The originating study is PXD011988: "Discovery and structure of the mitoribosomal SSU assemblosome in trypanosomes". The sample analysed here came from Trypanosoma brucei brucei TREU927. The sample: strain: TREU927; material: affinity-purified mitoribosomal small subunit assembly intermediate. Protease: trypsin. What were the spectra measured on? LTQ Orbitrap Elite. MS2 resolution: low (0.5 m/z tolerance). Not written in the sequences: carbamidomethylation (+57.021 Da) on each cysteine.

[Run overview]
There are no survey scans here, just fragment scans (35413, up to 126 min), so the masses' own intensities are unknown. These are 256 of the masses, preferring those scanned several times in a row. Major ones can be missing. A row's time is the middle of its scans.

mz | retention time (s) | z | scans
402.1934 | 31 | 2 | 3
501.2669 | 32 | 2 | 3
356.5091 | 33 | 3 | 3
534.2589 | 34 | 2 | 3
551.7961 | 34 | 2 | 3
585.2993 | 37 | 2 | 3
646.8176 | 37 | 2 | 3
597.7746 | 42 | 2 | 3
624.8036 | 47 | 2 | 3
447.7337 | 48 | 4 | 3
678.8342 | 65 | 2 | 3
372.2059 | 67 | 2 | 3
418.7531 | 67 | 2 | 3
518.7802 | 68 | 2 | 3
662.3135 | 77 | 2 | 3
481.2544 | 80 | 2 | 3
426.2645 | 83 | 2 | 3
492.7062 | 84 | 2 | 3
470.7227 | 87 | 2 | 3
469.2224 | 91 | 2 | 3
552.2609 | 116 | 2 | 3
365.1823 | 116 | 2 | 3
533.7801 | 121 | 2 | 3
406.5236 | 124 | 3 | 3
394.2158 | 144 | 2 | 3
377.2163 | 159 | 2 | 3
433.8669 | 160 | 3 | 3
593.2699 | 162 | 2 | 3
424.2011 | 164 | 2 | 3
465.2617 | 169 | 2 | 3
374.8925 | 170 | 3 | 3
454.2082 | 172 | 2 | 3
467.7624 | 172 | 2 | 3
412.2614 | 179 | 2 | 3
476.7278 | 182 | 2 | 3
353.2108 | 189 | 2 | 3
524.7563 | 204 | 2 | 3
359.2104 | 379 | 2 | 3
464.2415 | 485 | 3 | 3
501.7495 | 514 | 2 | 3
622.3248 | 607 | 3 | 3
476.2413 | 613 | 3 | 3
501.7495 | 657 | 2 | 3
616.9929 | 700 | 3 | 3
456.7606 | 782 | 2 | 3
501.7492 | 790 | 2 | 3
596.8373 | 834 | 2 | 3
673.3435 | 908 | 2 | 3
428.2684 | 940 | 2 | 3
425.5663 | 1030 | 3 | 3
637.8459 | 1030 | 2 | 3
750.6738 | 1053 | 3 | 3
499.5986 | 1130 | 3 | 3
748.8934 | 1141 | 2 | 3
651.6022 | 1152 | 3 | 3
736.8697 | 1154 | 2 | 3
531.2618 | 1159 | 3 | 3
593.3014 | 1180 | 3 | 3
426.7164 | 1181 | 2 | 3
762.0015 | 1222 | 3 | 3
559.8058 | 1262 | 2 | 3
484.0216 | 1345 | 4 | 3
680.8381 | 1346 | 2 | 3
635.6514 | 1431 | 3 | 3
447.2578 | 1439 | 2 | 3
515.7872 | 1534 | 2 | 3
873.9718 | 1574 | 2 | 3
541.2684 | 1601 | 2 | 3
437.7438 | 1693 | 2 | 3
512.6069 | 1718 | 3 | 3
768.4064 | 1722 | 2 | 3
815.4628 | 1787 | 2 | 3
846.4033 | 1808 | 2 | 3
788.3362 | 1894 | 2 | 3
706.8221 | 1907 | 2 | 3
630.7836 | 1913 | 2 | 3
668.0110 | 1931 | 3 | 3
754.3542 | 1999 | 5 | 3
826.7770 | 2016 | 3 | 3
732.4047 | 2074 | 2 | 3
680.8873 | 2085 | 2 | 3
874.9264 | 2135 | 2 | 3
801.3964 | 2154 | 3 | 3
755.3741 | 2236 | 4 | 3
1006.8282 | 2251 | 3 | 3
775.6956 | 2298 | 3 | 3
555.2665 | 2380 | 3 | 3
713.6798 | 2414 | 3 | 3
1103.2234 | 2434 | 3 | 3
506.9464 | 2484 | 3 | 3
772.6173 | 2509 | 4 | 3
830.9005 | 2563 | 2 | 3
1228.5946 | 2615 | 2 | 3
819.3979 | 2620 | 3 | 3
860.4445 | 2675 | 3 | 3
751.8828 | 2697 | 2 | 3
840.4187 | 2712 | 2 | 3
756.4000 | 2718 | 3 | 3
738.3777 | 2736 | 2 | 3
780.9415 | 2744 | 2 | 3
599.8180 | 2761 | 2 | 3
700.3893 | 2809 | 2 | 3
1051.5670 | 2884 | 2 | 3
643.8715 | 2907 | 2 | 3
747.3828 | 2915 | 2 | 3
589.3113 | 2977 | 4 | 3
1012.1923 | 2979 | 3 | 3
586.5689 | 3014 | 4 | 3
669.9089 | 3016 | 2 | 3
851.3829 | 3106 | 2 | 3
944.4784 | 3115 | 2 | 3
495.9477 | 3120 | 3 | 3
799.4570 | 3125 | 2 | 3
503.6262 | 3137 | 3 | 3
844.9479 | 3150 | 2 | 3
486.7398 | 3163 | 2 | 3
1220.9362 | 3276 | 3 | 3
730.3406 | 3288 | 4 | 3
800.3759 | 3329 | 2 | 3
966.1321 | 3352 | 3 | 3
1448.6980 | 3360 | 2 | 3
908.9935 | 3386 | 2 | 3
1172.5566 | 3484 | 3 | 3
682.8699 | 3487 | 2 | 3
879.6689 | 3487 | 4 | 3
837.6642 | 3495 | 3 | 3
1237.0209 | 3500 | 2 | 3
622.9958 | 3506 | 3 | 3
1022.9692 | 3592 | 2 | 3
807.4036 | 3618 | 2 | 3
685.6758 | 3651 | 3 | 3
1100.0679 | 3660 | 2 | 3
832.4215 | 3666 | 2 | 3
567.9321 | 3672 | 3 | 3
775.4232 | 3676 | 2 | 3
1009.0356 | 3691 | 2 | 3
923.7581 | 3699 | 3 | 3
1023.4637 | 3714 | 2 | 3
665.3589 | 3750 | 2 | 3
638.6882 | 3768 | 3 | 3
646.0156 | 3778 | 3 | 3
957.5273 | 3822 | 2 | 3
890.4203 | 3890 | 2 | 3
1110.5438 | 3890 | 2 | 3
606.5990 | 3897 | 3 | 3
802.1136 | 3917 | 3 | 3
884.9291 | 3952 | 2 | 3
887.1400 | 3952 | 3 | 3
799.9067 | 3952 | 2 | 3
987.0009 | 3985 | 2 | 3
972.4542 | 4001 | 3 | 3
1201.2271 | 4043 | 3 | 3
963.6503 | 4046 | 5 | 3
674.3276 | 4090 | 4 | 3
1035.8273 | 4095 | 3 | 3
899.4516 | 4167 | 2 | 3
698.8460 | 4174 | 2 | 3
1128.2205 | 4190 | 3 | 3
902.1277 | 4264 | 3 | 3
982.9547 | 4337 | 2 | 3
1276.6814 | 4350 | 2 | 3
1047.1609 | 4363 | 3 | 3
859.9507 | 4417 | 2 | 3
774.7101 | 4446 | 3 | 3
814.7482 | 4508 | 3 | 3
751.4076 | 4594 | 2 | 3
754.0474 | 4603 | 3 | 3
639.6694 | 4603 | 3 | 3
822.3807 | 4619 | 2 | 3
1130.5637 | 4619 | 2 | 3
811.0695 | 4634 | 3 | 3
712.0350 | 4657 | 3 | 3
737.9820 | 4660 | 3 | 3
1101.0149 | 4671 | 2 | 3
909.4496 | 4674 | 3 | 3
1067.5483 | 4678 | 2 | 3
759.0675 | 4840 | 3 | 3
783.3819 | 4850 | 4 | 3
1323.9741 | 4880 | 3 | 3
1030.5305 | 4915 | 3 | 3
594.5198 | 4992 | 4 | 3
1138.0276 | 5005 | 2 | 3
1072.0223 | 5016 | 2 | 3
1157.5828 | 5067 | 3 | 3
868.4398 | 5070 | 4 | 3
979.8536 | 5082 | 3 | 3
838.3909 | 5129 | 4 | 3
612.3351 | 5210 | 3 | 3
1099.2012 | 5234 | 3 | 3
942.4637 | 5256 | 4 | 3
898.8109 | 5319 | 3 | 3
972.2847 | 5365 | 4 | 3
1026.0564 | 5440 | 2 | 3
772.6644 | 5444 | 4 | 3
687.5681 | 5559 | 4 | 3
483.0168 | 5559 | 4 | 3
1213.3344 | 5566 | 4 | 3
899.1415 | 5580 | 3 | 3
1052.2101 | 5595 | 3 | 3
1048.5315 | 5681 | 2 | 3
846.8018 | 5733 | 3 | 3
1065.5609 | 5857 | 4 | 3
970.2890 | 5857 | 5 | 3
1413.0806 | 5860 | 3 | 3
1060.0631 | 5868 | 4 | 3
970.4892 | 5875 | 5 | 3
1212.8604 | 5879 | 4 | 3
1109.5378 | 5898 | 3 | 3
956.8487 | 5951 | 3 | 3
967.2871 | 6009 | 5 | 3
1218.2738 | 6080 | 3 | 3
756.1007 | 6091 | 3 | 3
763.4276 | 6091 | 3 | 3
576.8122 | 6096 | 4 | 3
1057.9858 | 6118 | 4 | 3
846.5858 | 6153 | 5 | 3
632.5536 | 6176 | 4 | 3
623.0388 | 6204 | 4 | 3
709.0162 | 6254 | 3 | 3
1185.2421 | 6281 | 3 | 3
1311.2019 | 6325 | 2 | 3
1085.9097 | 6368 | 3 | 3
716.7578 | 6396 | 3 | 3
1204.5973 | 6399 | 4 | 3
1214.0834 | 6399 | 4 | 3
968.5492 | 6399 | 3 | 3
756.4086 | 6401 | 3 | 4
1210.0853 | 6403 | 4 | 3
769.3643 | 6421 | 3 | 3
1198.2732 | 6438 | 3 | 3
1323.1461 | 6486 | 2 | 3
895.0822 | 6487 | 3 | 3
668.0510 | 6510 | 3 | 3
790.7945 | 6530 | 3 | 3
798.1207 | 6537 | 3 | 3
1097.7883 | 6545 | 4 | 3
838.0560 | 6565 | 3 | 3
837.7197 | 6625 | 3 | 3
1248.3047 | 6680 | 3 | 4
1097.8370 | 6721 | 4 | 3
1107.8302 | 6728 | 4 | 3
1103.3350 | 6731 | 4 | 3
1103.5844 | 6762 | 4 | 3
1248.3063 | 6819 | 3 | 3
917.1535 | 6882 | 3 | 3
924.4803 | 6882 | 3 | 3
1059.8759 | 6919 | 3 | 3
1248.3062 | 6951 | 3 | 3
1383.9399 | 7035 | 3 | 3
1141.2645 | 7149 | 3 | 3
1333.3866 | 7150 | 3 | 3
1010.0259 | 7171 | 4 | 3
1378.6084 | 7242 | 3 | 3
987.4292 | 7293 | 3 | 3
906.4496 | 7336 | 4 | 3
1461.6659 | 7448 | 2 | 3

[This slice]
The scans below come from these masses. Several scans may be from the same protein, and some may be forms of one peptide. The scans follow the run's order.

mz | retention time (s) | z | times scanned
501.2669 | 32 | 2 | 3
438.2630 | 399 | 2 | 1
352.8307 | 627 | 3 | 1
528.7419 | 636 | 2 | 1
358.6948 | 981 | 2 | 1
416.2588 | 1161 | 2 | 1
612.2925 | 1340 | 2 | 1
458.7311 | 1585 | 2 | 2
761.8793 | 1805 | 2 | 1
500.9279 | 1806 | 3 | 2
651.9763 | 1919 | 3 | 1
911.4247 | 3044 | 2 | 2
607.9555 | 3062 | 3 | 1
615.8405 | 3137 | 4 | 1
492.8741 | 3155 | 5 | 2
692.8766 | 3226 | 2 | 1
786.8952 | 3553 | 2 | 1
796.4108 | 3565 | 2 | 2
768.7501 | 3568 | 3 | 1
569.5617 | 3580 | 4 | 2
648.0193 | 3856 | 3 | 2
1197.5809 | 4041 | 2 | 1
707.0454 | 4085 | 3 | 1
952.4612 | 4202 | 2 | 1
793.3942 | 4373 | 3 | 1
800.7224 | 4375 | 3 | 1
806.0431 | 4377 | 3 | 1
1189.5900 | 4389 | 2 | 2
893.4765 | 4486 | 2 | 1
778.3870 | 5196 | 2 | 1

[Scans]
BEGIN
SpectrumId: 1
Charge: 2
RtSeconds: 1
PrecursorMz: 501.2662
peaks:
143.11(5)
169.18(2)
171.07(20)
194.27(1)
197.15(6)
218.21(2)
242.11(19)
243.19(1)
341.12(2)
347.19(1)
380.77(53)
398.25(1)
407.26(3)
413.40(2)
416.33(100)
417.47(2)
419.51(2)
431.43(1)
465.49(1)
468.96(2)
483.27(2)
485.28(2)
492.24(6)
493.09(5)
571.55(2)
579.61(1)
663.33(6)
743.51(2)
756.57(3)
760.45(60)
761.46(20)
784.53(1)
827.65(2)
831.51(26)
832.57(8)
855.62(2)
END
Possible identities:
1. AVAPSTQEAK (confident, 99%)
Protein: Small ribosomal subunit protein uS5 C-terminal domain-containing protein (Tb10.70.0530, Q38AX6)
Assignments:
143.11 → a2
171.07 → b2
218.21 → y2
242.11 → b3
380.77 → y7^2
407.26 → y8-H2O^2
416.33 → y8^2
492.24 → parent-H2O^2
663.33 → y6
756.57 → a8
760.45 → y7
761.46 → y7 M+1
831.51 → y8
832.57 → y8 M+1
855.62 → b9

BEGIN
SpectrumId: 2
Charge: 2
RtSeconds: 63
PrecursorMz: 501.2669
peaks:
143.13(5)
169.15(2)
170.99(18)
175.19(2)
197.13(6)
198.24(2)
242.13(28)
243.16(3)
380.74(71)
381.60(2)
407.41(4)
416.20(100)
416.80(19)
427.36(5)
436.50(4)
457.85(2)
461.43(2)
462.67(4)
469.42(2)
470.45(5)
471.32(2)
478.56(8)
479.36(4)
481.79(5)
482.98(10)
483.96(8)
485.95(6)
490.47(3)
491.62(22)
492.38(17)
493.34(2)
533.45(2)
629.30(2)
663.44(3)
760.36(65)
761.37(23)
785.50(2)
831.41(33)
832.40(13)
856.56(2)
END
Same precursor as scan 1. The peaks in common include that scan's b2, b3, y6, y7, y7^2, y8 and y8^2.
Possible identities:
1. AVAPSTQEAK (probable, 90%)
Protein: Small ribosomal subunit protein uS5 C-terminal domain-containing protein (Tb10.70.0530, Q38AX6)
Assignments:
143.13 → a2
170.99 → b2
242.13 → b3
380.74 → y7^2
416.20 → y8^2
663.44 → y6
760.36 → y7
761.37 → y7 M+1
831.41 → y8
832.40 → y8 M+1

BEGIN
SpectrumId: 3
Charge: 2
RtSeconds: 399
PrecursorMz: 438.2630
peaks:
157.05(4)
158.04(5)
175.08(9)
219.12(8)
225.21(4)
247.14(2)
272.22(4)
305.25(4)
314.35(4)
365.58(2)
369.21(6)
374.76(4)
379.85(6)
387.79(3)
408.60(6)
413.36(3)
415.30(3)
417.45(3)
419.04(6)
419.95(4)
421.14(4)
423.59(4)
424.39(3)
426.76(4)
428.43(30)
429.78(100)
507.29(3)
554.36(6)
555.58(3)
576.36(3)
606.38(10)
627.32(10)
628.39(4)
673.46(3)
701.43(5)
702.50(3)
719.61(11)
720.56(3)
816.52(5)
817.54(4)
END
Possible identities:
1. RIVANFR (confident, 99%)
Protein: Small ribosomal subunit protein uS5 C-terminal domain-containing protein (Tb10.70.0530, Q38AX6)
Assignments:
157.05 → y1-H2O
158.04 → y1-NH3
175.08 → y1
305.25 → y2-NH3
369.21 → b3
507.29 → y4
554.36 → b5
606.38 → y5
673.46 → a6
701.43 → b6
719.61 → y6
720.56 → y6 M+1

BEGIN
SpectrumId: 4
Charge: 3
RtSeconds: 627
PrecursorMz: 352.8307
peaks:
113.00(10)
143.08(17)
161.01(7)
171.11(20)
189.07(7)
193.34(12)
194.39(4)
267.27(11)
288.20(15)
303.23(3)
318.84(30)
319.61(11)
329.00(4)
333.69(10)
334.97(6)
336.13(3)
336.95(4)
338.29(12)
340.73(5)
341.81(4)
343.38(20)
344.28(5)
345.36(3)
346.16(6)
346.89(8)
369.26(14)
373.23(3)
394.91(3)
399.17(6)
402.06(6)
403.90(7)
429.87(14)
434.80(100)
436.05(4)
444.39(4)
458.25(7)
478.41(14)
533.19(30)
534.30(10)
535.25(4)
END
Possible identities:
1. GMMAMHPPGK (probable, 90%)
Protein: Small ribosomal subunit protein uS5 C-terminal domain-containing protein (Tb10.70.0530, Q38AX6)
Assignments:
171.11 → b2-H2O
189.07 → b2
333.69 → y6^2
369.26 → y7^2
373.23 → b4-H2O
434.80 → y8^2

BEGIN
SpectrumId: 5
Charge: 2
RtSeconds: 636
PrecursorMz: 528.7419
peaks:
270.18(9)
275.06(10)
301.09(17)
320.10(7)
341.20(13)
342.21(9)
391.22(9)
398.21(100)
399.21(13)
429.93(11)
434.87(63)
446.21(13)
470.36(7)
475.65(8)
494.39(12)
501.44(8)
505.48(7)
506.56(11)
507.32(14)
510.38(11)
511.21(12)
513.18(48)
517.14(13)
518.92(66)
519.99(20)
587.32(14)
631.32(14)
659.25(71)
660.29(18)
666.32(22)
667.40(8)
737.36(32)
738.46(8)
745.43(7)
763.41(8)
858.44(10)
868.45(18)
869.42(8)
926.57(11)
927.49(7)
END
Possible identities:
1. GMMAMHPPGK (confident, 99%)
Protein: Small ribosomal subunit protein uS5 C-terminal domain-containing protein (Tb10.70.0530, Q38AX6)
Assignments:
301.09 → y3
320.10 → b3
391.22 → b4
398.21 → y4
399.21 → y4 M+1
434.87 → y8^2
659.25 → b6
660.29 → b6 M+1
666.32 → y6
667.40 → y6 M+1
737.36 → y7
738.46 → y7 M+1
868.45 → y8
869.42 → y8 M+1

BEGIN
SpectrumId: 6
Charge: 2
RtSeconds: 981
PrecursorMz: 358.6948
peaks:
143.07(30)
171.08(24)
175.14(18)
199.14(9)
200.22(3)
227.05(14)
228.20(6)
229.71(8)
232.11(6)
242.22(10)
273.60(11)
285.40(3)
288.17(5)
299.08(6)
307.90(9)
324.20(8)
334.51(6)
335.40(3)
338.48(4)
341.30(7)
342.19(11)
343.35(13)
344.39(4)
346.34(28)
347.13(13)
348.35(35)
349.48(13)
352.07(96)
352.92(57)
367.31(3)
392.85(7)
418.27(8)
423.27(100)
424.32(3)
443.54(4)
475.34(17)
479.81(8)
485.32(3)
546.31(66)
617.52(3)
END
Possible identities:
1. GIAGWGR (confident, 99%)
Protein: Small ribosomal subunit protein uS5 C-terminal domain-containing protein (Tb10.70.0530, Q38AX6)
Assignments:
143.07 → a2
171.08 → b2
175.14 → y1
232.11 → y2
242.22 → b3
273.60 → y5^2
299.08 → b4
418.27 → y3
475.34 → y4
485.32 → b5
546.31 → y5

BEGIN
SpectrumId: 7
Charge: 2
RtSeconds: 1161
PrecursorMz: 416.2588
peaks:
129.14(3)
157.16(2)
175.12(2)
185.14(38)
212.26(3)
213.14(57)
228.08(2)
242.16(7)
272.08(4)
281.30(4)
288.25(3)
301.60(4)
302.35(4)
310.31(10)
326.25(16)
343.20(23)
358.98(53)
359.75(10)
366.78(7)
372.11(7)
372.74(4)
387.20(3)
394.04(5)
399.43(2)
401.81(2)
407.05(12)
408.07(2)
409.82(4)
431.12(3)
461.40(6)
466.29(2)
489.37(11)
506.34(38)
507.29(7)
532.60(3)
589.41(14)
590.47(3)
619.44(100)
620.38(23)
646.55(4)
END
Possible identities:
1. VLLYPAR (confident, 99%)
Protein: Small ribosomal subunit protein uS5 C-terminal domain-containing protein (Tb10.70.0530, Q38AX6)
Assignments:
157.16 → y1-H2O
175.12 → y1
185.14 → a2
213.14 → b2
228.08 → y2-H2O
310.31 → y5^2
326.25 → b3
343.20 → y3
366.78 → y6^2
407.05 → parent-H2O^2
489.37 → b4
506.34 → y4
507.29 → y4 M+1
619.44 → y5
620.38 → y5 M+1

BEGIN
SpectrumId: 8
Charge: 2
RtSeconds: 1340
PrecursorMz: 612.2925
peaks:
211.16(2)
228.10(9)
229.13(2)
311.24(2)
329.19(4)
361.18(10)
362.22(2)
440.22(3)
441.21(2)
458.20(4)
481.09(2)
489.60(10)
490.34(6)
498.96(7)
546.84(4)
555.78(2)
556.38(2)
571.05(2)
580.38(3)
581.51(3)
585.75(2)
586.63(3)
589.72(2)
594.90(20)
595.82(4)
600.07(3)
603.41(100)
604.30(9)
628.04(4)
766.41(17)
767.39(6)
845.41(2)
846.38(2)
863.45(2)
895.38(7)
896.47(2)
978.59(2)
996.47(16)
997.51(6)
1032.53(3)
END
Possible identities:
1. LNTEYNQWR (confident, 99%)
Protein: Small ribosomal subunit protein uS5 C-terminal domain-containing protein (Tb10.70.0530, Q38AX6)
Assignments:
211.16 → b2-NH3
228.10 → b2
311.24 → b3-H2O
329.19 → b3
361.18 → y2
362.22 → y2 M+1
440.22 → b4-H2O
458.20 → b4
489.60 → y7-H2O^2
498.96 → y7^2
546.84 → y8-H2O^2
766.41 → y5
767.39 → y5 M+1
845.41 → b7-H2O
863.45 → b7
895.38 → y6
896.47 → y6 M+1
996.47 → y7
997.51 → y7 M+1
1032.53 → b8-NH3

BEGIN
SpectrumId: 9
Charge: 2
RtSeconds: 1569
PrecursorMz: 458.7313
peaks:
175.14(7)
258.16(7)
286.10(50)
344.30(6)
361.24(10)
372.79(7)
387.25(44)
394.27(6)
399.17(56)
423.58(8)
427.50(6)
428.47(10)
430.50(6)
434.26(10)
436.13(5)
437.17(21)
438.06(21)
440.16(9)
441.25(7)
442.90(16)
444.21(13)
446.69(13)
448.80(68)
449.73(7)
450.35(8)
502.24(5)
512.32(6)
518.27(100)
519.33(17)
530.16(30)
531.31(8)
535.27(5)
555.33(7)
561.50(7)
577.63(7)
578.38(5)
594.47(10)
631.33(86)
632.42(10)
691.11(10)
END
Possible identities:
1. DGLLMPDR (confident, 99%)
Protein: Small ribosomal subunit protein uS5 C-terminal domain-containing protein (Tb10.70.0530, Q38AX6)
Assignments:
175.14 → y1
258.16 → a3
286.10 → b3
372.79 → y6^2
387.25 → y3
399.17 → b4
502.24 → a5
512.32 → b5-H2O
518.27 → y4
519.33 → y4 M+1
530.16 → b5
531.31 → b5 M+1
631.33 → y5
632.42 → y5 M+1

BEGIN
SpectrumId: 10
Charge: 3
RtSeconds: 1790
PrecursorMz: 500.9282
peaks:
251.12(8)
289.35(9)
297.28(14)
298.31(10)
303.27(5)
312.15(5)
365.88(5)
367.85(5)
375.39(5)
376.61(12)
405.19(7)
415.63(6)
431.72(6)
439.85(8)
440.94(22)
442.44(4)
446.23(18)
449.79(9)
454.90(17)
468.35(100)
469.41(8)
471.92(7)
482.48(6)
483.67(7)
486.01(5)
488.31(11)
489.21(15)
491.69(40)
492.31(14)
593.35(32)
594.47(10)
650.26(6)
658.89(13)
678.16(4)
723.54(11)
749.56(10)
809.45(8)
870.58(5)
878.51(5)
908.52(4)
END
Possible identities:
1. SPTHTVEGVFEAVK (confident, 99%)
Protein: Small ribosomal subunit protein uS5 C-terminal domain-containing protein (Tb10.70.0530, Q38AX6)
Assignments:
297.28 → y5^2
312.15 → b6^2
367.85 → b7-H2O^2
375.39 → y7^2
376.61 → b7^2
446.23 → y4
454.90 → b9^2
489.21 → y9^2
593.35 → y5
594.47 → y5 M+1
658.89 → y12^2
678.16 → b13^2
749.56 → y7
809.45 → b8
878.51 → y8
908.52 → b9

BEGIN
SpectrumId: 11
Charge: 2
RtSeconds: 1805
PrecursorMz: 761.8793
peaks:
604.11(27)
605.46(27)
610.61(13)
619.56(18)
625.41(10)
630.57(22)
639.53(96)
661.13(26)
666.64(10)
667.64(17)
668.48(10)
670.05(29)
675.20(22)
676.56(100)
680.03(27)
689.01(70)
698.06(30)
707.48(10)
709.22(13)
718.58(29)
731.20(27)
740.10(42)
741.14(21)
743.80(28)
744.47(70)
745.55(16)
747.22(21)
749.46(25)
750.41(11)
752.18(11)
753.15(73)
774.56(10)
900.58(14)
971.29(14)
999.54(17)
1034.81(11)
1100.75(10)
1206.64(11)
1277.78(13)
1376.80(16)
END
Relative to scan 10, the neutral mass is about 21.98 Da heavier. Moved by the same mass, divided by the ion's charge: that scan's b13^2 to 689.01, y8 to 900.58, y12^2 to 670.05.
Possible identities:
1. SPTHTVEGVFEAVK, carrying a sodium ion in place of a proton (+21.982 Da) at an undetermined site (probable, 90%)
Protein: Small ribosomal subunit protein uS5 C-terminal domain-containing protein (Tb10.70.0530, Q38AX6)
Assignments:
605.46 → b6-H2O
619.56 → y11^2
639.53 → b12^2
670.05 → y12^2
689.01 → b13^2
718.58 → y13^2
752.18 → b7
753.15 → parent-H2O^2
900.58 → y8
999.54 → y9
1100.75 → y10
1206.64 → b11
1376.80 → b13

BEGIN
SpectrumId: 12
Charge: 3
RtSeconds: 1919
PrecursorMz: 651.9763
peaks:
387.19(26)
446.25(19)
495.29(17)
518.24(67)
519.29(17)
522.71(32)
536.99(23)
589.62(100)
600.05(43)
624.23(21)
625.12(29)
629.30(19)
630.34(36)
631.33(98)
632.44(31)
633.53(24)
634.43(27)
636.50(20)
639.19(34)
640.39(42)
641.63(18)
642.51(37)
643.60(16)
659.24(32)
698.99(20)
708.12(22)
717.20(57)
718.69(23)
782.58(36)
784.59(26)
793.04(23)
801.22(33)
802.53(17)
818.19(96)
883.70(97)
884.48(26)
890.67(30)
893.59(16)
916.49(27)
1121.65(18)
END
Relative to scan 4, this peptide measures about 897.44 Da heavier. Moved by the same mass, divided by the ion's charge: scan 4's y6^2 to 782.58 (y14^2 here), y7^2 to 818.19 (y15^2 here), y8^2 to 883.70 (y16^2 here).
Possible identities:
1. GMMAMHPPGKDGLLMPDR (confident, 99%)
Protein: Small ribosomal subunit protein uS5 C-terminal domain-containing protein (Tb10.70.0530, Q38AX6)
Assignments:
387.19 → y3
518.24 → y4
519.29 → y4 M+1
522.71 → y9^2
589.62 → y16^3
600.05 → y11^2
631.33 → y5
632.44 → y5 M+1
659.24 → b6
717.20 → y13^2
718.69 → b14^2
782.58 → y14^2
784.59 → b15^2
818.19 → y15^2
883.70 → y16^2
890.67 → b17^2
916.49 → y8

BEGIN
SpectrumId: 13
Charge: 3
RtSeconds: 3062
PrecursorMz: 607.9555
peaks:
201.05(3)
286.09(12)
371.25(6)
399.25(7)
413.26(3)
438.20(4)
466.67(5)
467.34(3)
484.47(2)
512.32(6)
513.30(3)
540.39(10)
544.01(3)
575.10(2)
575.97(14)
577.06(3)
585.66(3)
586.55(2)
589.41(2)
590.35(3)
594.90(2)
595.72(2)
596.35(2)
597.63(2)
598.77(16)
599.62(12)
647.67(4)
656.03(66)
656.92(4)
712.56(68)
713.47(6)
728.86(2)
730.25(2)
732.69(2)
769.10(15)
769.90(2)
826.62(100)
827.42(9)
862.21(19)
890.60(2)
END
Possible identities:
1. VADILCAFGFQHAGCR (confident, 99%)
Protein: Small ribosomal subunit protein uS5 C-terminal domain-containing protein (Tb10.70.0530, Q38AX6)
Assignments:
286.09 → b3
371.25 → a4
399.25 → b4
438.20 → y7^2
466.67 → y8^2
512.32 → b5
540.39 → y9^2
575.10 → y15^3
575.97 → y10^2
656.03 → y11^2
712.56 → y12^2
769.10 → y13^2
826.62 → y14^2
862.21 → y15^2
890.60 → b8

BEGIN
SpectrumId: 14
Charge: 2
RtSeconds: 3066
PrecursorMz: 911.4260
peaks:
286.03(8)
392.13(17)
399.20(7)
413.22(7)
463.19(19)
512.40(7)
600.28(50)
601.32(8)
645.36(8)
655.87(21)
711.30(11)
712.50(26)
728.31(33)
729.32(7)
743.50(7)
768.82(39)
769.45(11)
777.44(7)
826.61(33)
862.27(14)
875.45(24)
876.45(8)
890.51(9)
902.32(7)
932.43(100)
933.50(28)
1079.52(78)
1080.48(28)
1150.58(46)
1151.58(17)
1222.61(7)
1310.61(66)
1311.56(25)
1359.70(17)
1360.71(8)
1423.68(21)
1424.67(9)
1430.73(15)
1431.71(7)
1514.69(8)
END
The same neutral mass as scan 13, in a different charge state and at about the same time. Recurring here: scan 13's b4, b5, b8, y11^2, y12^2, y13^2, y14^2 and y15^2.
Possible identities:
1. VADILCAFGFQHAGCR (confident, 99%)
Protein: Small ribosomal subunit protein uS5 C-terminal domain-containing protein (Tb10.70.0530, Q38AX6)
Assignments:
286.03 → b3
392.13 → y3
399.20 → b4
463.19 → y4
512.40 → b5
600.28 → y5
601.32 → y5 M+1
655.87 → y11^2
711.30 → y6-NH3
712.50 → y12^2
728.31 → y6
729.32 → y6 M+1
743.50 → b7
768.82 → y13^2
826.61 → y14^2
862.27 → y15^2
875.45 → y7
876.45 → y7 M+1
890.51 → b8
902.32 → parent-H2O^2
932.43 → y8
933.50 → y8 M+1
1079.52 → y9
1080.48 → y9 M+1
1150.58 → y10
1151.58 → y10 M+1
1222.61 → b11
1310.61 → y11
1311.56 → y11 M+1
1359.70 → b12
1360.71 → b12 M+1
1423.68 → y12
1424.67 → y12 M+1
1430.73 → b13
1431.71 → b13 M+1

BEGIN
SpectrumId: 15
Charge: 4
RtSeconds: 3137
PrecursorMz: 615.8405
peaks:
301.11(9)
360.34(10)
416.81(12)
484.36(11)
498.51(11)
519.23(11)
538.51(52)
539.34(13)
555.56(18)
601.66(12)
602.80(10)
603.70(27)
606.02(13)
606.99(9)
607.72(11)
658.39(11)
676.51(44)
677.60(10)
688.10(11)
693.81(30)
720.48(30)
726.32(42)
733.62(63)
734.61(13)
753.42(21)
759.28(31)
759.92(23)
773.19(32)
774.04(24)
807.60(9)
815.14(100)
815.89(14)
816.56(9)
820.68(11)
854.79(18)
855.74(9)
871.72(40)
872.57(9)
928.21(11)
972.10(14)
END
Possible identities:
1. GKVPHSLIYNIYPYLEEIRR (confident, 99%)
Protein: Small ribosomal subunit protein uS5 C-terminal domain-containing protein (Tb10.70.0530, Q38AX6)
Assignments:
360.34 → b7^2
416.81 → b8^2
519.23 → b5
538.51 → y8^2
555.56 → b10^2
606.02 → b6
676.51 → y10^2
693.81 → y16^3 or b12^2
726.32 → y17^3
733.62 → y11^2
759.28 → y18^3
815.14 → y6 or y12^2
871.72 → y13^2
928.21 → y14^2

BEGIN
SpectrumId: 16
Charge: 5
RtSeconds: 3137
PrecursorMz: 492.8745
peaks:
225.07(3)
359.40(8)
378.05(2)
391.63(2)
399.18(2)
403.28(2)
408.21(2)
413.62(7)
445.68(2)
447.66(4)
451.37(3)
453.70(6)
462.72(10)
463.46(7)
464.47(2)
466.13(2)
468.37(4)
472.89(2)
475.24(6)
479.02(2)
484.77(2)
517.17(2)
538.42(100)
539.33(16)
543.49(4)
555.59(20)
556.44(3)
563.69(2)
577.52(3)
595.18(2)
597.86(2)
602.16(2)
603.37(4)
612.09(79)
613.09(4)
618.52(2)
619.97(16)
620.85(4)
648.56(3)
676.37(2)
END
Possible identities:
1. GKVPHSLIYNIYPYLEEIRR (probable, 90%)
Protein: Small ribosomal subunit protein uS5 C-terminal domain-containing protein (Tb10.70.0530, Q38AX6)
Assignments:
462.72 → b12^3
538.42 → y8^2
555.59 → b10^2
612.09 → b11^2
619.97 → y9^2

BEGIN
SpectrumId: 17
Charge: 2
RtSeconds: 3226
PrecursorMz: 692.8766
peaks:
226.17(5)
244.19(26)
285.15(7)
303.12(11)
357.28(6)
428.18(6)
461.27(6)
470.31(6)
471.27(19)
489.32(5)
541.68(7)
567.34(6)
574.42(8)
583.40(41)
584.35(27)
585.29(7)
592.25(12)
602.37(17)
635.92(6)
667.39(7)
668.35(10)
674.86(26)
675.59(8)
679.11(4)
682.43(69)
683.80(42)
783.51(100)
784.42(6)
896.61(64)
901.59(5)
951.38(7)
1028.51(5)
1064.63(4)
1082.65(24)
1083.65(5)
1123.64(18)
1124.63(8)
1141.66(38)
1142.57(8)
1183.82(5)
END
Possible identities:
1. SNTWLTPDLIPK (confident, 99%)
Protein: Small ribosomal subunit protein uS5 C-terminal domain-containing protein (Tb10.70.0530, Q38AX6)
Assignments:
226.17 → y2-H2O
244.19 → y2
285.15 → b3-H2O
303.12 → b3
357.28 → y3
461.27 → a4
470.31 → y4
471.27 → b4-H2O
489.32 → b4
567.34 → y5-H2O
574.42 → a5
583.40 → y10-H2O^2
592.25 → y10^2
602.37 → b5
682.43 → y6
683.80 → parent-H2O^2
783.51 → y7
784.42 → y7 M+1
896.61 → y8
1028.51 → b9
1064.63 → y9-H2O
1082.65 → y9
1083.65 → y9 M+1
1123.64 → b10-H2O
1141.66 → b10
1142.57 → b10 M+1
1183.82 → y10

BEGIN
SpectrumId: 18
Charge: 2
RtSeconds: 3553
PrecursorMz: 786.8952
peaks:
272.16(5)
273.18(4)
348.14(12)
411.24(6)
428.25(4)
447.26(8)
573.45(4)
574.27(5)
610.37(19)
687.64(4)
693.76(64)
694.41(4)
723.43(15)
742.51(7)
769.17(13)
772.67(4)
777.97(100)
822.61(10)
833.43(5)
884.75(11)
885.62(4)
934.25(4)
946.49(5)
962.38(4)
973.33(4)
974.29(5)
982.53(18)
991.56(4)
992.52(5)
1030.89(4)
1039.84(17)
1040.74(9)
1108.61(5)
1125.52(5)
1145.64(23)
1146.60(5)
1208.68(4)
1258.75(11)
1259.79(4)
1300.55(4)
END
Possible identities:
1. QWIYCVLYVGSGK (confident, 99%)
Protein: Small ribosomal subunit protein uS5 C-terminal domain-containing protein (Tb10.70.0530, Q38AX6)
Assignments:
348.14 → y4
411.24 → b3-NH3
428.25 → b3
447.26 → y5
574.27 → b4-NH3
610.37 → y6
723.43 → y7
777.97 → parent-H2O^2
822.61 → y8
833.43 → b6-NH3
946.49 → b7-NH3
982.53 → y9
1108.61 → b8-H2O
1145.64 → y10
1146.60 → y10 M+1
1208.68 → b9-NH3
1258.75 → y11
1259.79 → y11 M+1

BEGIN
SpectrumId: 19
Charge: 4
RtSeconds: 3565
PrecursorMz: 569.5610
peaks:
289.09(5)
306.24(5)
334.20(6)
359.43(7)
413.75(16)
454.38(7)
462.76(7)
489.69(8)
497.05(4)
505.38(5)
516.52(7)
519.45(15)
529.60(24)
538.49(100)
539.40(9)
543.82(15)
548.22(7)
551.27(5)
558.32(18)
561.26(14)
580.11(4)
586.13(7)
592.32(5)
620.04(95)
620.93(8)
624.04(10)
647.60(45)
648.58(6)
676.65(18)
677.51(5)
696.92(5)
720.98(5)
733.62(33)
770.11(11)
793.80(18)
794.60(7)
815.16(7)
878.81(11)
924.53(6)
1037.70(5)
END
Compared with scan 15, the neutral mass is about 185.12 Da lighter. Recurring here: that scan's y8^2, y10^2 and y11^2. Moved by the same mass, divided by the ion's charge: scan 15's b5 to 334.20 (b3 here), b10^2 to 462.76 (b8^2 here).
Possible identities:
1. VPHSLIYNIYPYLEEIRR (probable, 90%)
Protein: Small ribosomal subunit protein uS5 C-terminal domain-containing protein (Tb10.70.0530, Q38AX6)
Assignments:
306.24 → a3
334.20 → b3
413.75 → y9^3
462.76 → b8^2
519.45 → b9^2
538.49 → y8^2
543.82 → y12^3
620.04 → y9^2
647.60 → b6
648.58 → b6 M+1
676.65 → y10^2
733.62 → y11^2
815.16 → y12^2
924.53 → b8
1037.70 → b9

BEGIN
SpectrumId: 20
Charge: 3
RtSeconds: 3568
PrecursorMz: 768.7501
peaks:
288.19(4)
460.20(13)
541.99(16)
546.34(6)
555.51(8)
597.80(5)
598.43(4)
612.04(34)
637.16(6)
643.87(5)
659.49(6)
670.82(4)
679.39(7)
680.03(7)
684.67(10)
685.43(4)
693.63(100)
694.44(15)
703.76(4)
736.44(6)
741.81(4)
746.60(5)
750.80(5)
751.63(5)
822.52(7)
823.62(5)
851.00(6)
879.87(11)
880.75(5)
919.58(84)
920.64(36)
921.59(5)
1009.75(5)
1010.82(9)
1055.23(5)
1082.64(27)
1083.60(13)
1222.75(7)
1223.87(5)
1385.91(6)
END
Relative to scan 15, the neutral mass is about 156.10 Da lighter. Shared peaks include scan 15's b10^2. Moved by the same mass, divided by the ion's charge: that scan's y8^2 to 460.20 (y7^2 here), y10^2 to 598.43 (y9^2 here).
Possible identities:
1. GKVPHSLIYNIYPYLEEIR (confident, 99%)
Protein: Small ribosomal subunit protein uS5 C-terminal domain-containing protein (Tb10.70.0530, Q38AX6)
Assignments:
288.19 → y2
460.20 → y7^2
541.99 → y8^2
546.34 → y4
555.51 → b10^2
598.43 → y9^2
612.04 → b11^2
659.49 → y5
684.67 → b12-H2O^2
693.63 → b12^2
822.52 → y6
879.87 → b15^2
919.58 → y7
920.64 → y7 M+1
1010.82 → y16^2
1082.64 → y8
1083.60 → y8 M+1
1222.75 → b11
1223.87 → b11 M+1
1385.91 → b12

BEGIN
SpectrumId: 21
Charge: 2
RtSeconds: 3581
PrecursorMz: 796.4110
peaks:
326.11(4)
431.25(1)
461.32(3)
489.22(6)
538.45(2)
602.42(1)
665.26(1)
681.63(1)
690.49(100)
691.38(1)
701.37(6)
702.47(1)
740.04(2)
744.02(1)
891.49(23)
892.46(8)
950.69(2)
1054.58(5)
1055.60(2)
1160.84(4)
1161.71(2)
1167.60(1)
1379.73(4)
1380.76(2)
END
Possible identities:
1. IVPDLYPEGFQWK (confident, 99%)
Protein: Small ribosomal subunit protein uS5 C-terminal domain-containing protein (Tb10.70.0530, Q38AX6)
Assignments:
461.32 → y3
690.49 → y11^2
701.37 → b6
702.47 → b6 M+1
891.49 → y7
892.46 → y7 M+1
1054.58 → y8
1055.60 → y8 M+1
1379.73 → y11
1380.76 → y11 M+1

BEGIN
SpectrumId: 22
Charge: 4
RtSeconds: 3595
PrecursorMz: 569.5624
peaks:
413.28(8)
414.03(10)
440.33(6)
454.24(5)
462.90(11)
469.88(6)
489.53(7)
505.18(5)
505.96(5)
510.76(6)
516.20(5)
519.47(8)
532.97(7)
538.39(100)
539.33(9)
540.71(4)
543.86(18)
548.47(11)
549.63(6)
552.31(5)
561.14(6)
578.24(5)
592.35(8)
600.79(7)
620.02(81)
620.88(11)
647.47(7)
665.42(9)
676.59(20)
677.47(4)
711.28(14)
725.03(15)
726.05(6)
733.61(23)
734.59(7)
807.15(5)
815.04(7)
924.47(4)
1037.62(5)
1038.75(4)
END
Same precursor as scan 19. Shared peaks include that scan's b9, b9^2, y8^2, y9^2, y10^2, y11^2, y12^2 and y12^3.
Possible identities:
1. VPHSLIYNIYPYLEEIRR (probable, 90%)
Protein: Small ribosomal subunit protein uS5 C-terminal domain-containing protein (Tb10.70.0530, Q38AX6)
Assignments:
462.90 → b8^2
516.20 → b5-H2O
519.47 → b9^2
538.39 → y8^2
543.86 → y12^3
600.79 → b10^2
620.02 → y9^2
647.47 → b6
676.59 → y10^2
733.61 → y11^2
815.04 → y12^2
924.47 → b8
1037.62 → b9

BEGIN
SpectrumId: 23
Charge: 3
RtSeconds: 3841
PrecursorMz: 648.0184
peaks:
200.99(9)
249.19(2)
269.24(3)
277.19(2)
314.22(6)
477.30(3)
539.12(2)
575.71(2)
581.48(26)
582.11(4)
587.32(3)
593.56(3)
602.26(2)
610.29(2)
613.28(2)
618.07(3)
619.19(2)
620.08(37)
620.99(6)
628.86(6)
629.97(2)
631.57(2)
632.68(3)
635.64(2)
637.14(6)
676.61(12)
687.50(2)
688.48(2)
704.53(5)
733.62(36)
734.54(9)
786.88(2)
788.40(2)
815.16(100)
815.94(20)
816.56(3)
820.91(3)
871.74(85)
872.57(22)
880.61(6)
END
Relative to scan 19, the neutral mass is about 333.18 Da lighter. Recurring here: scan 19's y9^2, y11^2 and y12^2. Moved by the same mass: scan 19's b9 to 704.53 (b6 here).
Possible identities:
1. SLIYNIYPYLEEIRR (probable, 90%)
Protein: Small ribosomal subunit protein uS5 C-terminal domain-containing protein (Tb10.70.0530, Q38AX6)
Assignments:
200.99 → b2
477.30 → b4
581.48 → y13^3
620.08 → y9^2
676.61 → y10^2 or b11-H2O^2
687.50 → b6-NH3
704.53 → b6
733.62 → y11^2
815.16 → y12^2
871.74 → y13^2

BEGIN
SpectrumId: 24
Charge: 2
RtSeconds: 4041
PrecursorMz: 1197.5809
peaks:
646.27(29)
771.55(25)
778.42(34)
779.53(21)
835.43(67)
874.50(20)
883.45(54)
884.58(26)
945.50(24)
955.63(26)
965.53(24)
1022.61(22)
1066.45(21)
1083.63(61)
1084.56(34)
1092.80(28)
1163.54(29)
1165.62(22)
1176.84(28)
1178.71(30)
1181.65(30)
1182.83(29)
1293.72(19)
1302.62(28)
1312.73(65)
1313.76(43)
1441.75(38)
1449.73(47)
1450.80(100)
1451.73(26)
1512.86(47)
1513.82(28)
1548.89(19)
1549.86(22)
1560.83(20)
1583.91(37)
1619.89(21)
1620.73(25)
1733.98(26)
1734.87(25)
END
Possible identities:
1. EAFSNIIAVDLEQEGPM[+15.9949]YPVR (probable, 90%)
Protein: Small ribosomal subunit protein uS5 C-terminal domain-containing protein (Tb10.70.0530, Q38AX6)
Assignments:
778.42 → y6
779.53 → y6 M+1
835.43 → y7
945.50 → b9
1302.62 → b12
1449.73 → y12
1548.89 → y13
1549.86 → y13 M+1
1619.89 → y14
1620.73 → y14 M+1

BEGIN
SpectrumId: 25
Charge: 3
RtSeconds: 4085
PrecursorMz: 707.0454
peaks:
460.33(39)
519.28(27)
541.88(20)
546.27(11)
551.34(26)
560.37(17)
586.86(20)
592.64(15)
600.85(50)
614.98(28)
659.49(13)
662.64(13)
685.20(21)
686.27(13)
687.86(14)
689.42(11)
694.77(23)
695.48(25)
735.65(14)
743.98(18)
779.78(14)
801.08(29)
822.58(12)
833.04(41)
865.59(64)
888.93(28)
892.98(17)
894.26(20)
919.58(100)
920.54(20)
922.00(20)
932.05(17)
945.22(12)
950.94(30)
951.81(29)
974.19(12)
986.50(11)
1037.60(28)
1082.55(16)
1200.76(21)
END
Compared with scan 19, the neutral mass is about 156.10 Da lighter. Recurring here: that scan's b9 and b9^2. Shifted by that mass, divided by the ion's charge: that scan's y8^2 to 460.33 (y7^2 here), y9^2 to 541.88 (y8^2 here).
Possible identities:
1. VPHSLIYNIYPYLEEIR (probable, 90%)
Protein: Small ribosomal subunit protein uS5 C-terminal domain-containing protein (Tb10.70.0530, Q38AX6)
Assignments:
460.33 → y7^2
519.28 → b9^2
541.88 → y8^2
546.27 → y4
600.85 → b10^2
659.49 → y5
822.58 → y6
919.58 → y7
920.54 → y7 M+1
1037.60 → b9
1082.55 → y8
1200.76 → b10

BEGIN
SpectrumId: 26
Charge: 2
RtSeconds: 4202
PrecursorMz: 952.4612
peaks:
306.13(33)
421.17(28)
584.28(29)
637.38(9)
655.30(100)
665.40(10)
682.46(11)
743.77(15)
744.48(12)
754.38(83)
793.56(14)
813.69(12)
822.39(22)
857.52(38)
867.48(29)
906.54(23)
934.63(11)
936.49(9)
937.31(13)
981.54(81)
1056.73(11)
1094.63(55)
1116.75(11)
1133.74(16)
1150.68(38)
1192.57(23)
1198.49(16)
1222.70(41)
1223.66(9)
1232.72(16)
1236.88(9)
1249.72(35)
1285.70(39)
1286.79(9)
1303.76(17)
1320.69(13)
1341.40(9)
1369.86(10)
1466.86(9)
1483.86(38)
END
Possible identities:
1. FLCNFQLNIVAYDMR (confident, 99%)
Protein: Small ribosomal subunit protein uS5 C-terminal domain-containing protein (Tb10.70.0530, Q38AX6)
Assignments:
306.13 → y2
421.17 → y3 or b3
584.28 → y4
637.38 → y5-H2O
655.30 → y5
665.40 → b5-NH3
682.46 → b5
754.38 → y6
822.39 → y13^2
867.48 → y7
906.54 → b7-NH3
981.54 → y8
1094.63 → y9
1150.68 → b9
1222.70 → y10
1223.66 → y10 M+1
1232.72 → b10-NH3
1249.72 → b10
1303.76 → b11-NH3
1320.69 → b11
1369.86 → y11
1483.86 → y12

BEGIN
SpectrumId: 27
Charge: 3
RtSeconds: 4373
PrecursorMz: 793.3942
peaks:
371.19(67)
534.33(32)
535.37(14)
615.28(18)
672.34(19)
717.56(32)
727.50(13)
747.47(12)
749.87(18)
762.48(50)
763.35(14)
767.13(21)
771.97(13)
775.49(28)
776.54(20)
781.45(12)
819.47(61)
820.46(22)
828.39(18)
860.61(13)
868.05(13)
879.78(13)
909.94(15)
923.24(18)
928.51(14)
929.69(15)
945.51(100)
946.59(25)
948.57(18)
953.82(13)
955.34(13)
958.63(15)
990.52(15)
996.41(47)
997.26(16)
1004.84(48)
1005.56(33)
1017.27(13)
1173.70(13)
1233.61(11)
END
Compared with scan 24, this peptide measures about 15.99 Da lighter. Recurring here: scan 24's b9. Moved by the same mass: scan 24's y6 to 762.48, y7 to 819.47.
Possible identities:
1. EAFSNIIAVDLEQEGPMYPVR (probable, 90%)
Protein: Small ribosomal subunit protein uS5 C-terminal domain-containing protein (Tb10.70.0530, Q38AX6)
Assignments:
371.19 → y3
534.33 → y4
535.37 → y4 M+1
717.56 → y12^2
747.47 → a7
762.48 → y6
763.35 → y6 M+1
767.13 → y13^2
775.49 → b7
819.47 → y7
820.46 → y7 M+1
828.39 → b8-H2O
923.24 → b17^2
928.51 → b9-NH3
945.51 → b9
946.59 → b9 M+1
948.57 → y8
1004.84 → b18^2
1173.70 → b11

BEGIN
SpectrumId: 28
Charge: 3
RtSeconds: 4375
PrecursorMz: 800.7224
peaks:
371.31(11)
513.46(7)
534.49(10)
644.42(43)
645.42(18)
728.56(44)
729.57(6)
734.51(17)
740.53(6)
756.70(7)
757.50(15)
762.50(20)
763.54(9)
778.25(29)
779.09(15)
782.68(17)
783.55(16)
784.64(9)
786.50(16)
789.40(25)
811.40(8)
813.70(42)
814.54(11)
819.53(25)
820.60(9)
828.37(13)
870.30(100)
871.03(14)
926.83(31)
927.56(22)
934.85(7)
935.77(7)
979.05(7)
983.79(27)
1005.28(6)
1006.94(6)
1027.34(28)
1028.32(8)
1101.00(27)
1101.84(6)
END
Against scan 27, this peptide measures about 21.98 Da heavier. Recurring here: that scan's y3, y4, y6 and y7. Moved by the same mass, divided by the ion's charge: scan 27's y12^2 to 728.56, y13^2 to 778.25.
Possible identities:
1. EAFSNIIAVDLEQEGPMYPVR with a sodium ion in place of a proton (+21.982 Da) (unlocalised) (probable, 90%)
Protein: Small ribosomal subunit protein uS5 C-terminal domain-containing protein (Tb10.70.0530, Q38AX6)
Assignments:
371.31 → y3
534.49 → y4
644.42 → b6-H2O
728.56 → y12^2
757.50 → b7-H2O
762.50 → y6
763.54 → y6 M+1
778.25 → y13^2
782.68 → b14-H2O^2
813.70 → y14^2
819.53 → y7
820.60 → y7 M+1
828.37 → b8-H2O
870.30 → y15^2
926.83 → y16^2
927.56 → b9-H2O
983.79 → y17^2
1027.34 → y18^2
1101.00 → y19^2

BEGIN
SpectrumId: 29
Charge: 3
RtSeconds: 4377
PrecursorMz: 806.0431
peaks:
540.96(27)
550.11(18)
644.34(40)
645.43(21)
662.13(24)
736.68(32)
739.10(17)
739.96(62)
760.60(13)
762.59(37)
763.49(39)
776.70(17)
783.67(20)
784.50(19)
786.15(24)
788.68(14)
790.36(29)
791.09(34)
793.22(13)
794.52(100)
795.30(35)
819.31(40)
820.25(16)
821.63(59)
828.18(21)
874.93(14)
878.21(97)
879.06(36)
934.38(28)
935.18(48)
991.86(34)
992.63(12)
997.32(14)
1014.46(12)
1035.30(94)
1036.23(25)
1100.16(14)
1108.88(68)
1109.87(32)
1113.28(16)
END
Against scan 27, this peptide measures about 37.95 Da heavier. Shared peaks include that scan's y7. Moved by the same mass, divided by the ion's charge: that scan's y12^2 to 736.68, y13^2 to 786.15.
Possible identities:
1. EAFSNIIAVDLEQEGPMYPVR plus a calcium ion in place of two protons (+37.947 Da), site not determined (probable, 90%)
Protein: Small ribosomal subunit protein uS5 C-terminal domain-containing protein (Tb10.70.0530, Q38AX6)
Assignments:
550.11 → b10^2
736.68 → y12^2
786.15 → y13^2
790.36 → b14-H2O^2
819.31 → y7
820.25 → y7 M+1
821.63 → y14^2
828.18 → b15^2 or b8-H2O
878.21 → y15^2
934.38 → y16^2
991.86 → y17^2
1014.46 → b18-H2O^2
1035.30 → y18^2
1108.88 → y19^2

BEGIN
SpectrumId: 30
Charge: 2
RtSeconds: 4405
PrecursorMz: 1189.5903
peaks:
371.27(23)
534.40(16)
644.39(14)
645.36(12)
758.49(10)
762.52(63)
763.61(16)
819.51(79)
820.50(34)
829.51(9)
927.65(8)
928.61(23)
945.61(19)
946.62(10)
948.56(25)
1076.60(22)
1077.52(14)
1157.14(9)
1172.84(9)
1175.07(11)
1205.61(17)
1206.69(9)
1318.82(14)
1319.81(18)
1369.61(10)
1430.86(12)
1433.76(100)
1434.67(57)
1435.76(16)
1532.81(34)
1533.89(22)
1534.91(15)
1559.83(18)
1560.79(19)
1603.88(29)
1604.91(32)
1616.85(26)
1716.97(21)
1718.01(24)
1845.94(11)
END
Same neutral mass as scan 27, in a different charge state. The peaks in common include that scan's b9, y3, y4, y6, y7 and y8.
Possible identities:
1. EAFSNIIAVDLEQEGPMYPVR (confident, 99%)
Protein: Small ribosomal subunit protein uS5 C-terminal domain-containing protein (Tb10.70.0530, Q38AX6)
Assignments:
371.27 → y3
534.40 → y4
644.39 → b6-H2O
758.49 → b7-NH3
762.52 → y6
763.61 → y6 M+1
819.51 → y7
820.50 → y7 M+1
829.51 → b8-NH3
927.65 → b9-H2O
928.61 → b9-NH3
945.61 → b9
946.62 → b9 M+1
948.56 → y8
1076.60 → y9
1077.52 → y9 M+1
1205.61 → y10
1206.69 → y10 M+1
1318.82 → y11
1430.86 → b13
1433.76 → y12
1434.67 → y12 M+1
1532.81 → y13
1533.89 → y13 M+1
1559.83 → b14
1560.79 → b14 M+1
1603.88 → y14
1604.91 → y14 M+1
1616.85 → b15
1716.97 → y15
1718.01 → y15 M+1

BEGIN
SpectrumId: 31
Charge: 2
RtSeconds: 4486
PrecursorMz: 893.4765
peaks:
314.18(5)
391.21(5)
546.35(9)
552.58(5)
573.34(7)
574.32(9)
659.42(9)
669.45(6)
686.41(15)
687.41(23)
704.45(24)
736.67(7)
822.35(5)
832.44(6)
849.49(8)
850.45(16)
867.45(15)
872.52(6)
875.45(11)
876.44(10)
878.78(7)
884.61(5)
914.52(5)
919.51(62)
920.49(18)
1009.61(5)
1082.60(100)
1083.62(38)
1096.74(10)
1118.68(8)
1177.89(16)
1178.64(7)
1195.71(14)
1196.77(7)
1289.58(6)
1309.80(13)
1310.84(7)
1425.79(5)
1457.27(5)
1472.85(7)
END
Relative to scan 25, this peptide measures about 333.18 Da lighter. Shared peaks include that scan's y4, y5, y6, y7 and y8. Shifted by that mass: scan 25's b9 to 704.45 (b6 here), b10 to 867.45 (b7 here).
Possible identities:
1. SLIYNIYPYLEEIR (confident, 99%)
Protein: Small ribosomal subunit protein uS5 C-terminal domain-containing protein (Tb10.70.0530, Q38AX6)
Assignments:
314.18 → b3
546.35 → y4
573.34 → b5-H2O
574.32 → b5-NH3
659.42 → y5
686.41 → b6-H2O
687.41 → b6-NH3
704.45 → b6
822.35 → y6
849.49 → b7-H2O
850.45 → b7-NH3
867.45 → b7
884.61 → parent-H2O^2
919.51 → y7
920.49 → y7 M+1
1082.60 → y8
1083.62 → y8 M+1
1178.64 → y9-NH3
1195.71 → y9
1196.77 → y9 M+1
1309.80 → y10
1310.84 → y10 M+1
1472.85 → y11

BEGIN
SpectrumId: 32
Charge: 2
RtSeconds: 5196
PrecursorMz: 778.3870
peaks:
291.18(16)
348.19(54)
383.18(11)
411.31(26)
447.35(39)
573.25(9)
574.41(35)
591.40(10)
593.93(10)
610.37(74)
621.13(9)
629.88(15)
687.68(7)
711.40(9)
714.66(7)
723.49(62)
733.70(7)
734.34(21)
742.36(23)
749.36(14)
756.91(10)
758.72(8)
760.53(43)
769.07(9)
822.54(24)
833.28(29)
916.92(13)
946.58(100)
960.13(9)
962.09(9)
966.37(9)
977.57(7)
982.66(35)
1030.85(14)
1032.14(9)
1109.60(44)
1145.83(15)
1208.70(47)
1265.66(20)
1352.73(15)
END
Relative to scan 18, this peptide measures about 17.02 Da lighter. Recurring here: scan 18's y4, y5, y6, y7, y8, y9 and y10. Moved by the same mass: that scan's b3 to 411.31.
Possible identities:
1. [-17.0265]-QWIYCVLYVGSGK (confident, 99%)
Protein: Small ribosomal subunit protein uS5 C-terminal domain-containing protein (Tb10.70.0530, Q38AX6)
Assignments:
291.18 → y3
348.19 → y4
383.18 → a3
411.31 → b3
447.35 → y5
573.25 → y10^2
574.41 → b4
610.37 → y6
621.13 → y11-H2O^2
629.88 → y11^2
723.49 → y7
734.34 → b5
822.54 → y8
946.58 → b7
982.66 → y9
1109.60 → b8
1145.83 → y10
1208.70 → b9
1265.66 → b10
1352.73 → b11

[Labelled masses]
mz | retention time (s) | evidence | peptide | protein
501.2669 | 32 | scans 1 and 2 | AVAPSTQEAK | Small ribosomal subunit protein uS5 C-terminal domain-containing protein (Q38AX6)
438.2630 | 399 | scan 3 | RIVANFR | Small ribosomal subunit protein uS5 C-terminal domain-containing protein (Q38AX6)
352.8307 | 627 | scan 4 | GMMAMHPPGK | Small ribosomal subunit protein uS5 C-terminal domain-containing protein (Q38AX6)
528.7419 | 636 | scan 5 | GMMAMHPPGK | Small ribosomal subunit protein uS5 C-terminal domain-containing protein (Q38AX6)
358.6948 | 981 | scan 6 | GIAGWGR | Small ribosomal subunit protein uS5 C-terminal domain-containing protein (Q38AX6)
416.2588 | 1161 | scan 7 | VLLYPAR | Small ribosomal subunit protein uS5 C-terminal domain-containing protein (Q38AX6)
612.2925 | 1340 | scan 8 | LNTEYNQWR | Small ribosomal subunit protein uS5 C-terminal domain-containing protein (Q38AX6)
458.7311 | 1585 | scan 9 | DGLLMPDR | Small ribosomal subunit protein uS5 C-terminal domain-containing protein (Q38AX6)
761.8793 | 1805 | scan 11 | SPTHTVEGVFEAVK with a sodium ion in place of a proton (+21.982 Da) (unlocalised) | Small ribosomal subunit protein uS5 C-terminal domain-containing protein (Q38AX6)
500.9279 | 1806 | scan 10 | SPTHTVEGVFEAVK | Small ribosomal subunit protein uS5 C-terminal domain-containing protein (Q38AX6)
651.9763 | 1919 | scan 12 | GMMAMHPPGKDGLLMPDR | Small ribosomal subunit protein uS5 C-terminal domain-containing protein (Q38AX6)
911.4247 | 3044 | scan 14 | VADILCAFGFQHAGCR | Small ribosomal subunit protein uS5 C-terminal domain-containing protein (Q38AX6)
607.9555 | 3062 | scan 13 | VADILCAFGFQHAGCR | Small ribosomal subunit protein uS5 C-terminal domain-containing protein (Q38AX6)
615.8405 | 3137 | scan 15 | GKVPHSLIYNIYPYLEEIRR | Small ribosomal subunit protein uS5 C-terminal domain-containing protein (Q38AX6)
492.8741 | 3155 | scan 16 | GKVPHSLIYNIYPYLEEIRR | Small ribosomal subunit protein uS5 C-terminal domain-containing protein (Q38AX6)
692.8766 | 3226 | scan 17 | SNTWLTPDLIPK | Small ribosomal subunit protein uS5 C-terminal domain-containing protein (Q38AX6)
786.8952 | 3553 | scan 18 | QWIYCVLYVGSGK | Small ribosomal subunit protein uS5 C-terminal domain-containing protein (Q38AX6)
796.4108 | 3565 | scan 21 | IVPDLYPEGFQWK | Small ribosomal subunit protein uS5 C-terminal domain-containing protein (Q38AX6)
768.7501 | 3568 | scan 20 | GKVPHSLIYNIYPYLEEIR | Small ribosomal subunit protein uS5 C-terminal domain-containing protein (Q38AX6)
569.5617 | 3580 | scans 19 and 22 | VPHSLIYNIYPYLEEIRR | Small ribosomal subunit protein uS5 C-terminal domain-containing protein (Q38AX6)
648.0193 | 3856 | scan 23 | SLIYNIYPYLEEIRR | Small ribosomal subunit protein uS5 C-terminal domain-containing protein (Q38AX6)
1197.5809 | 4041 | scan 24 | EAFSNIIAVDLEQEGPM[+15.9949]YPVR | Small ribosomal subunit protein uS5 C-terminal domain-containing protein (Q38AX6)
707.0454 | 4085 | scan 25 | VPHSLIYNIYPYLEEIR | Small ribosomal subunit protein uS5 C-terminal domain-containing protein (Q38AX6)
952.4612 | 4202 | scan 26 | FLCNFQLNIVAYDMR | Small ribosomal subunit protein uS5 C-terminal domain-containing protein (Q38AX6)
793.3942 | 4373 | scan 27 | EAFSNIIAVDLEQEGPMYPVR | Small ribosomal subunit protein uS5 C-terminal domain-containing protein (Q38AX6)
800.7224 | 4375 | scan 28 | EAFSNIIAVDLEQEGPMYPVR and a sodium ion in place of a proton (+21.982 Da), position not fixed by the fragments | Small ribosomal subunit protein uS5 C-terminal domain-containing protein (Q38AX6)
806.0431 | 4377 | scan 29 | EAFSNIIAVDLEQEGPMYPVR with a calcium ion in place of two protons (+37.947 Da); the site is not settled | Small ribosomal subunit protein uS5 C-terminal domain-containing protein (Q38AX6)
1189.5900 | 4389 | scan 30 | EAFSNIIAVDLEQEGPMYPVR | Small ribosomal subunit protein uS5 C-terminal domain-containing protein (Q38AX6)
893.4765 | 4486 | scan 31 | SLIYNIYPYLEEIR | Small ribosomal subunit protein uS5 C-terminal domain-containing protein (Q38AX6)
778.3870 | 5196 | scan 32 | [-17.0265]-QWIYCVLYVGSGK | Small ribosomal subunit protein uS5 C-terminal domain-containing protein (Q38AX6)

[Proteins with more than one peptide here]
- Scans 1, 2, 3, 4, 5, 6, 7, 8, 9, 10, 11, 12, 13, 14, 15, 16, 17, 18, 19, 20, 21, 22, 23, 24, 25, 26, 27, 28, 29, 30, 31 and 32: 21 peptides of Small ribosomal subunit protein uS5 C-terminal domain-containing protein (Tb10.70.0530, Q38AX6). These scans cover residues 95-107, 110-130, 136-150, 161-190, 196-216, 224-253, 264-277, 290-309 and 312-329 of its 435 residues.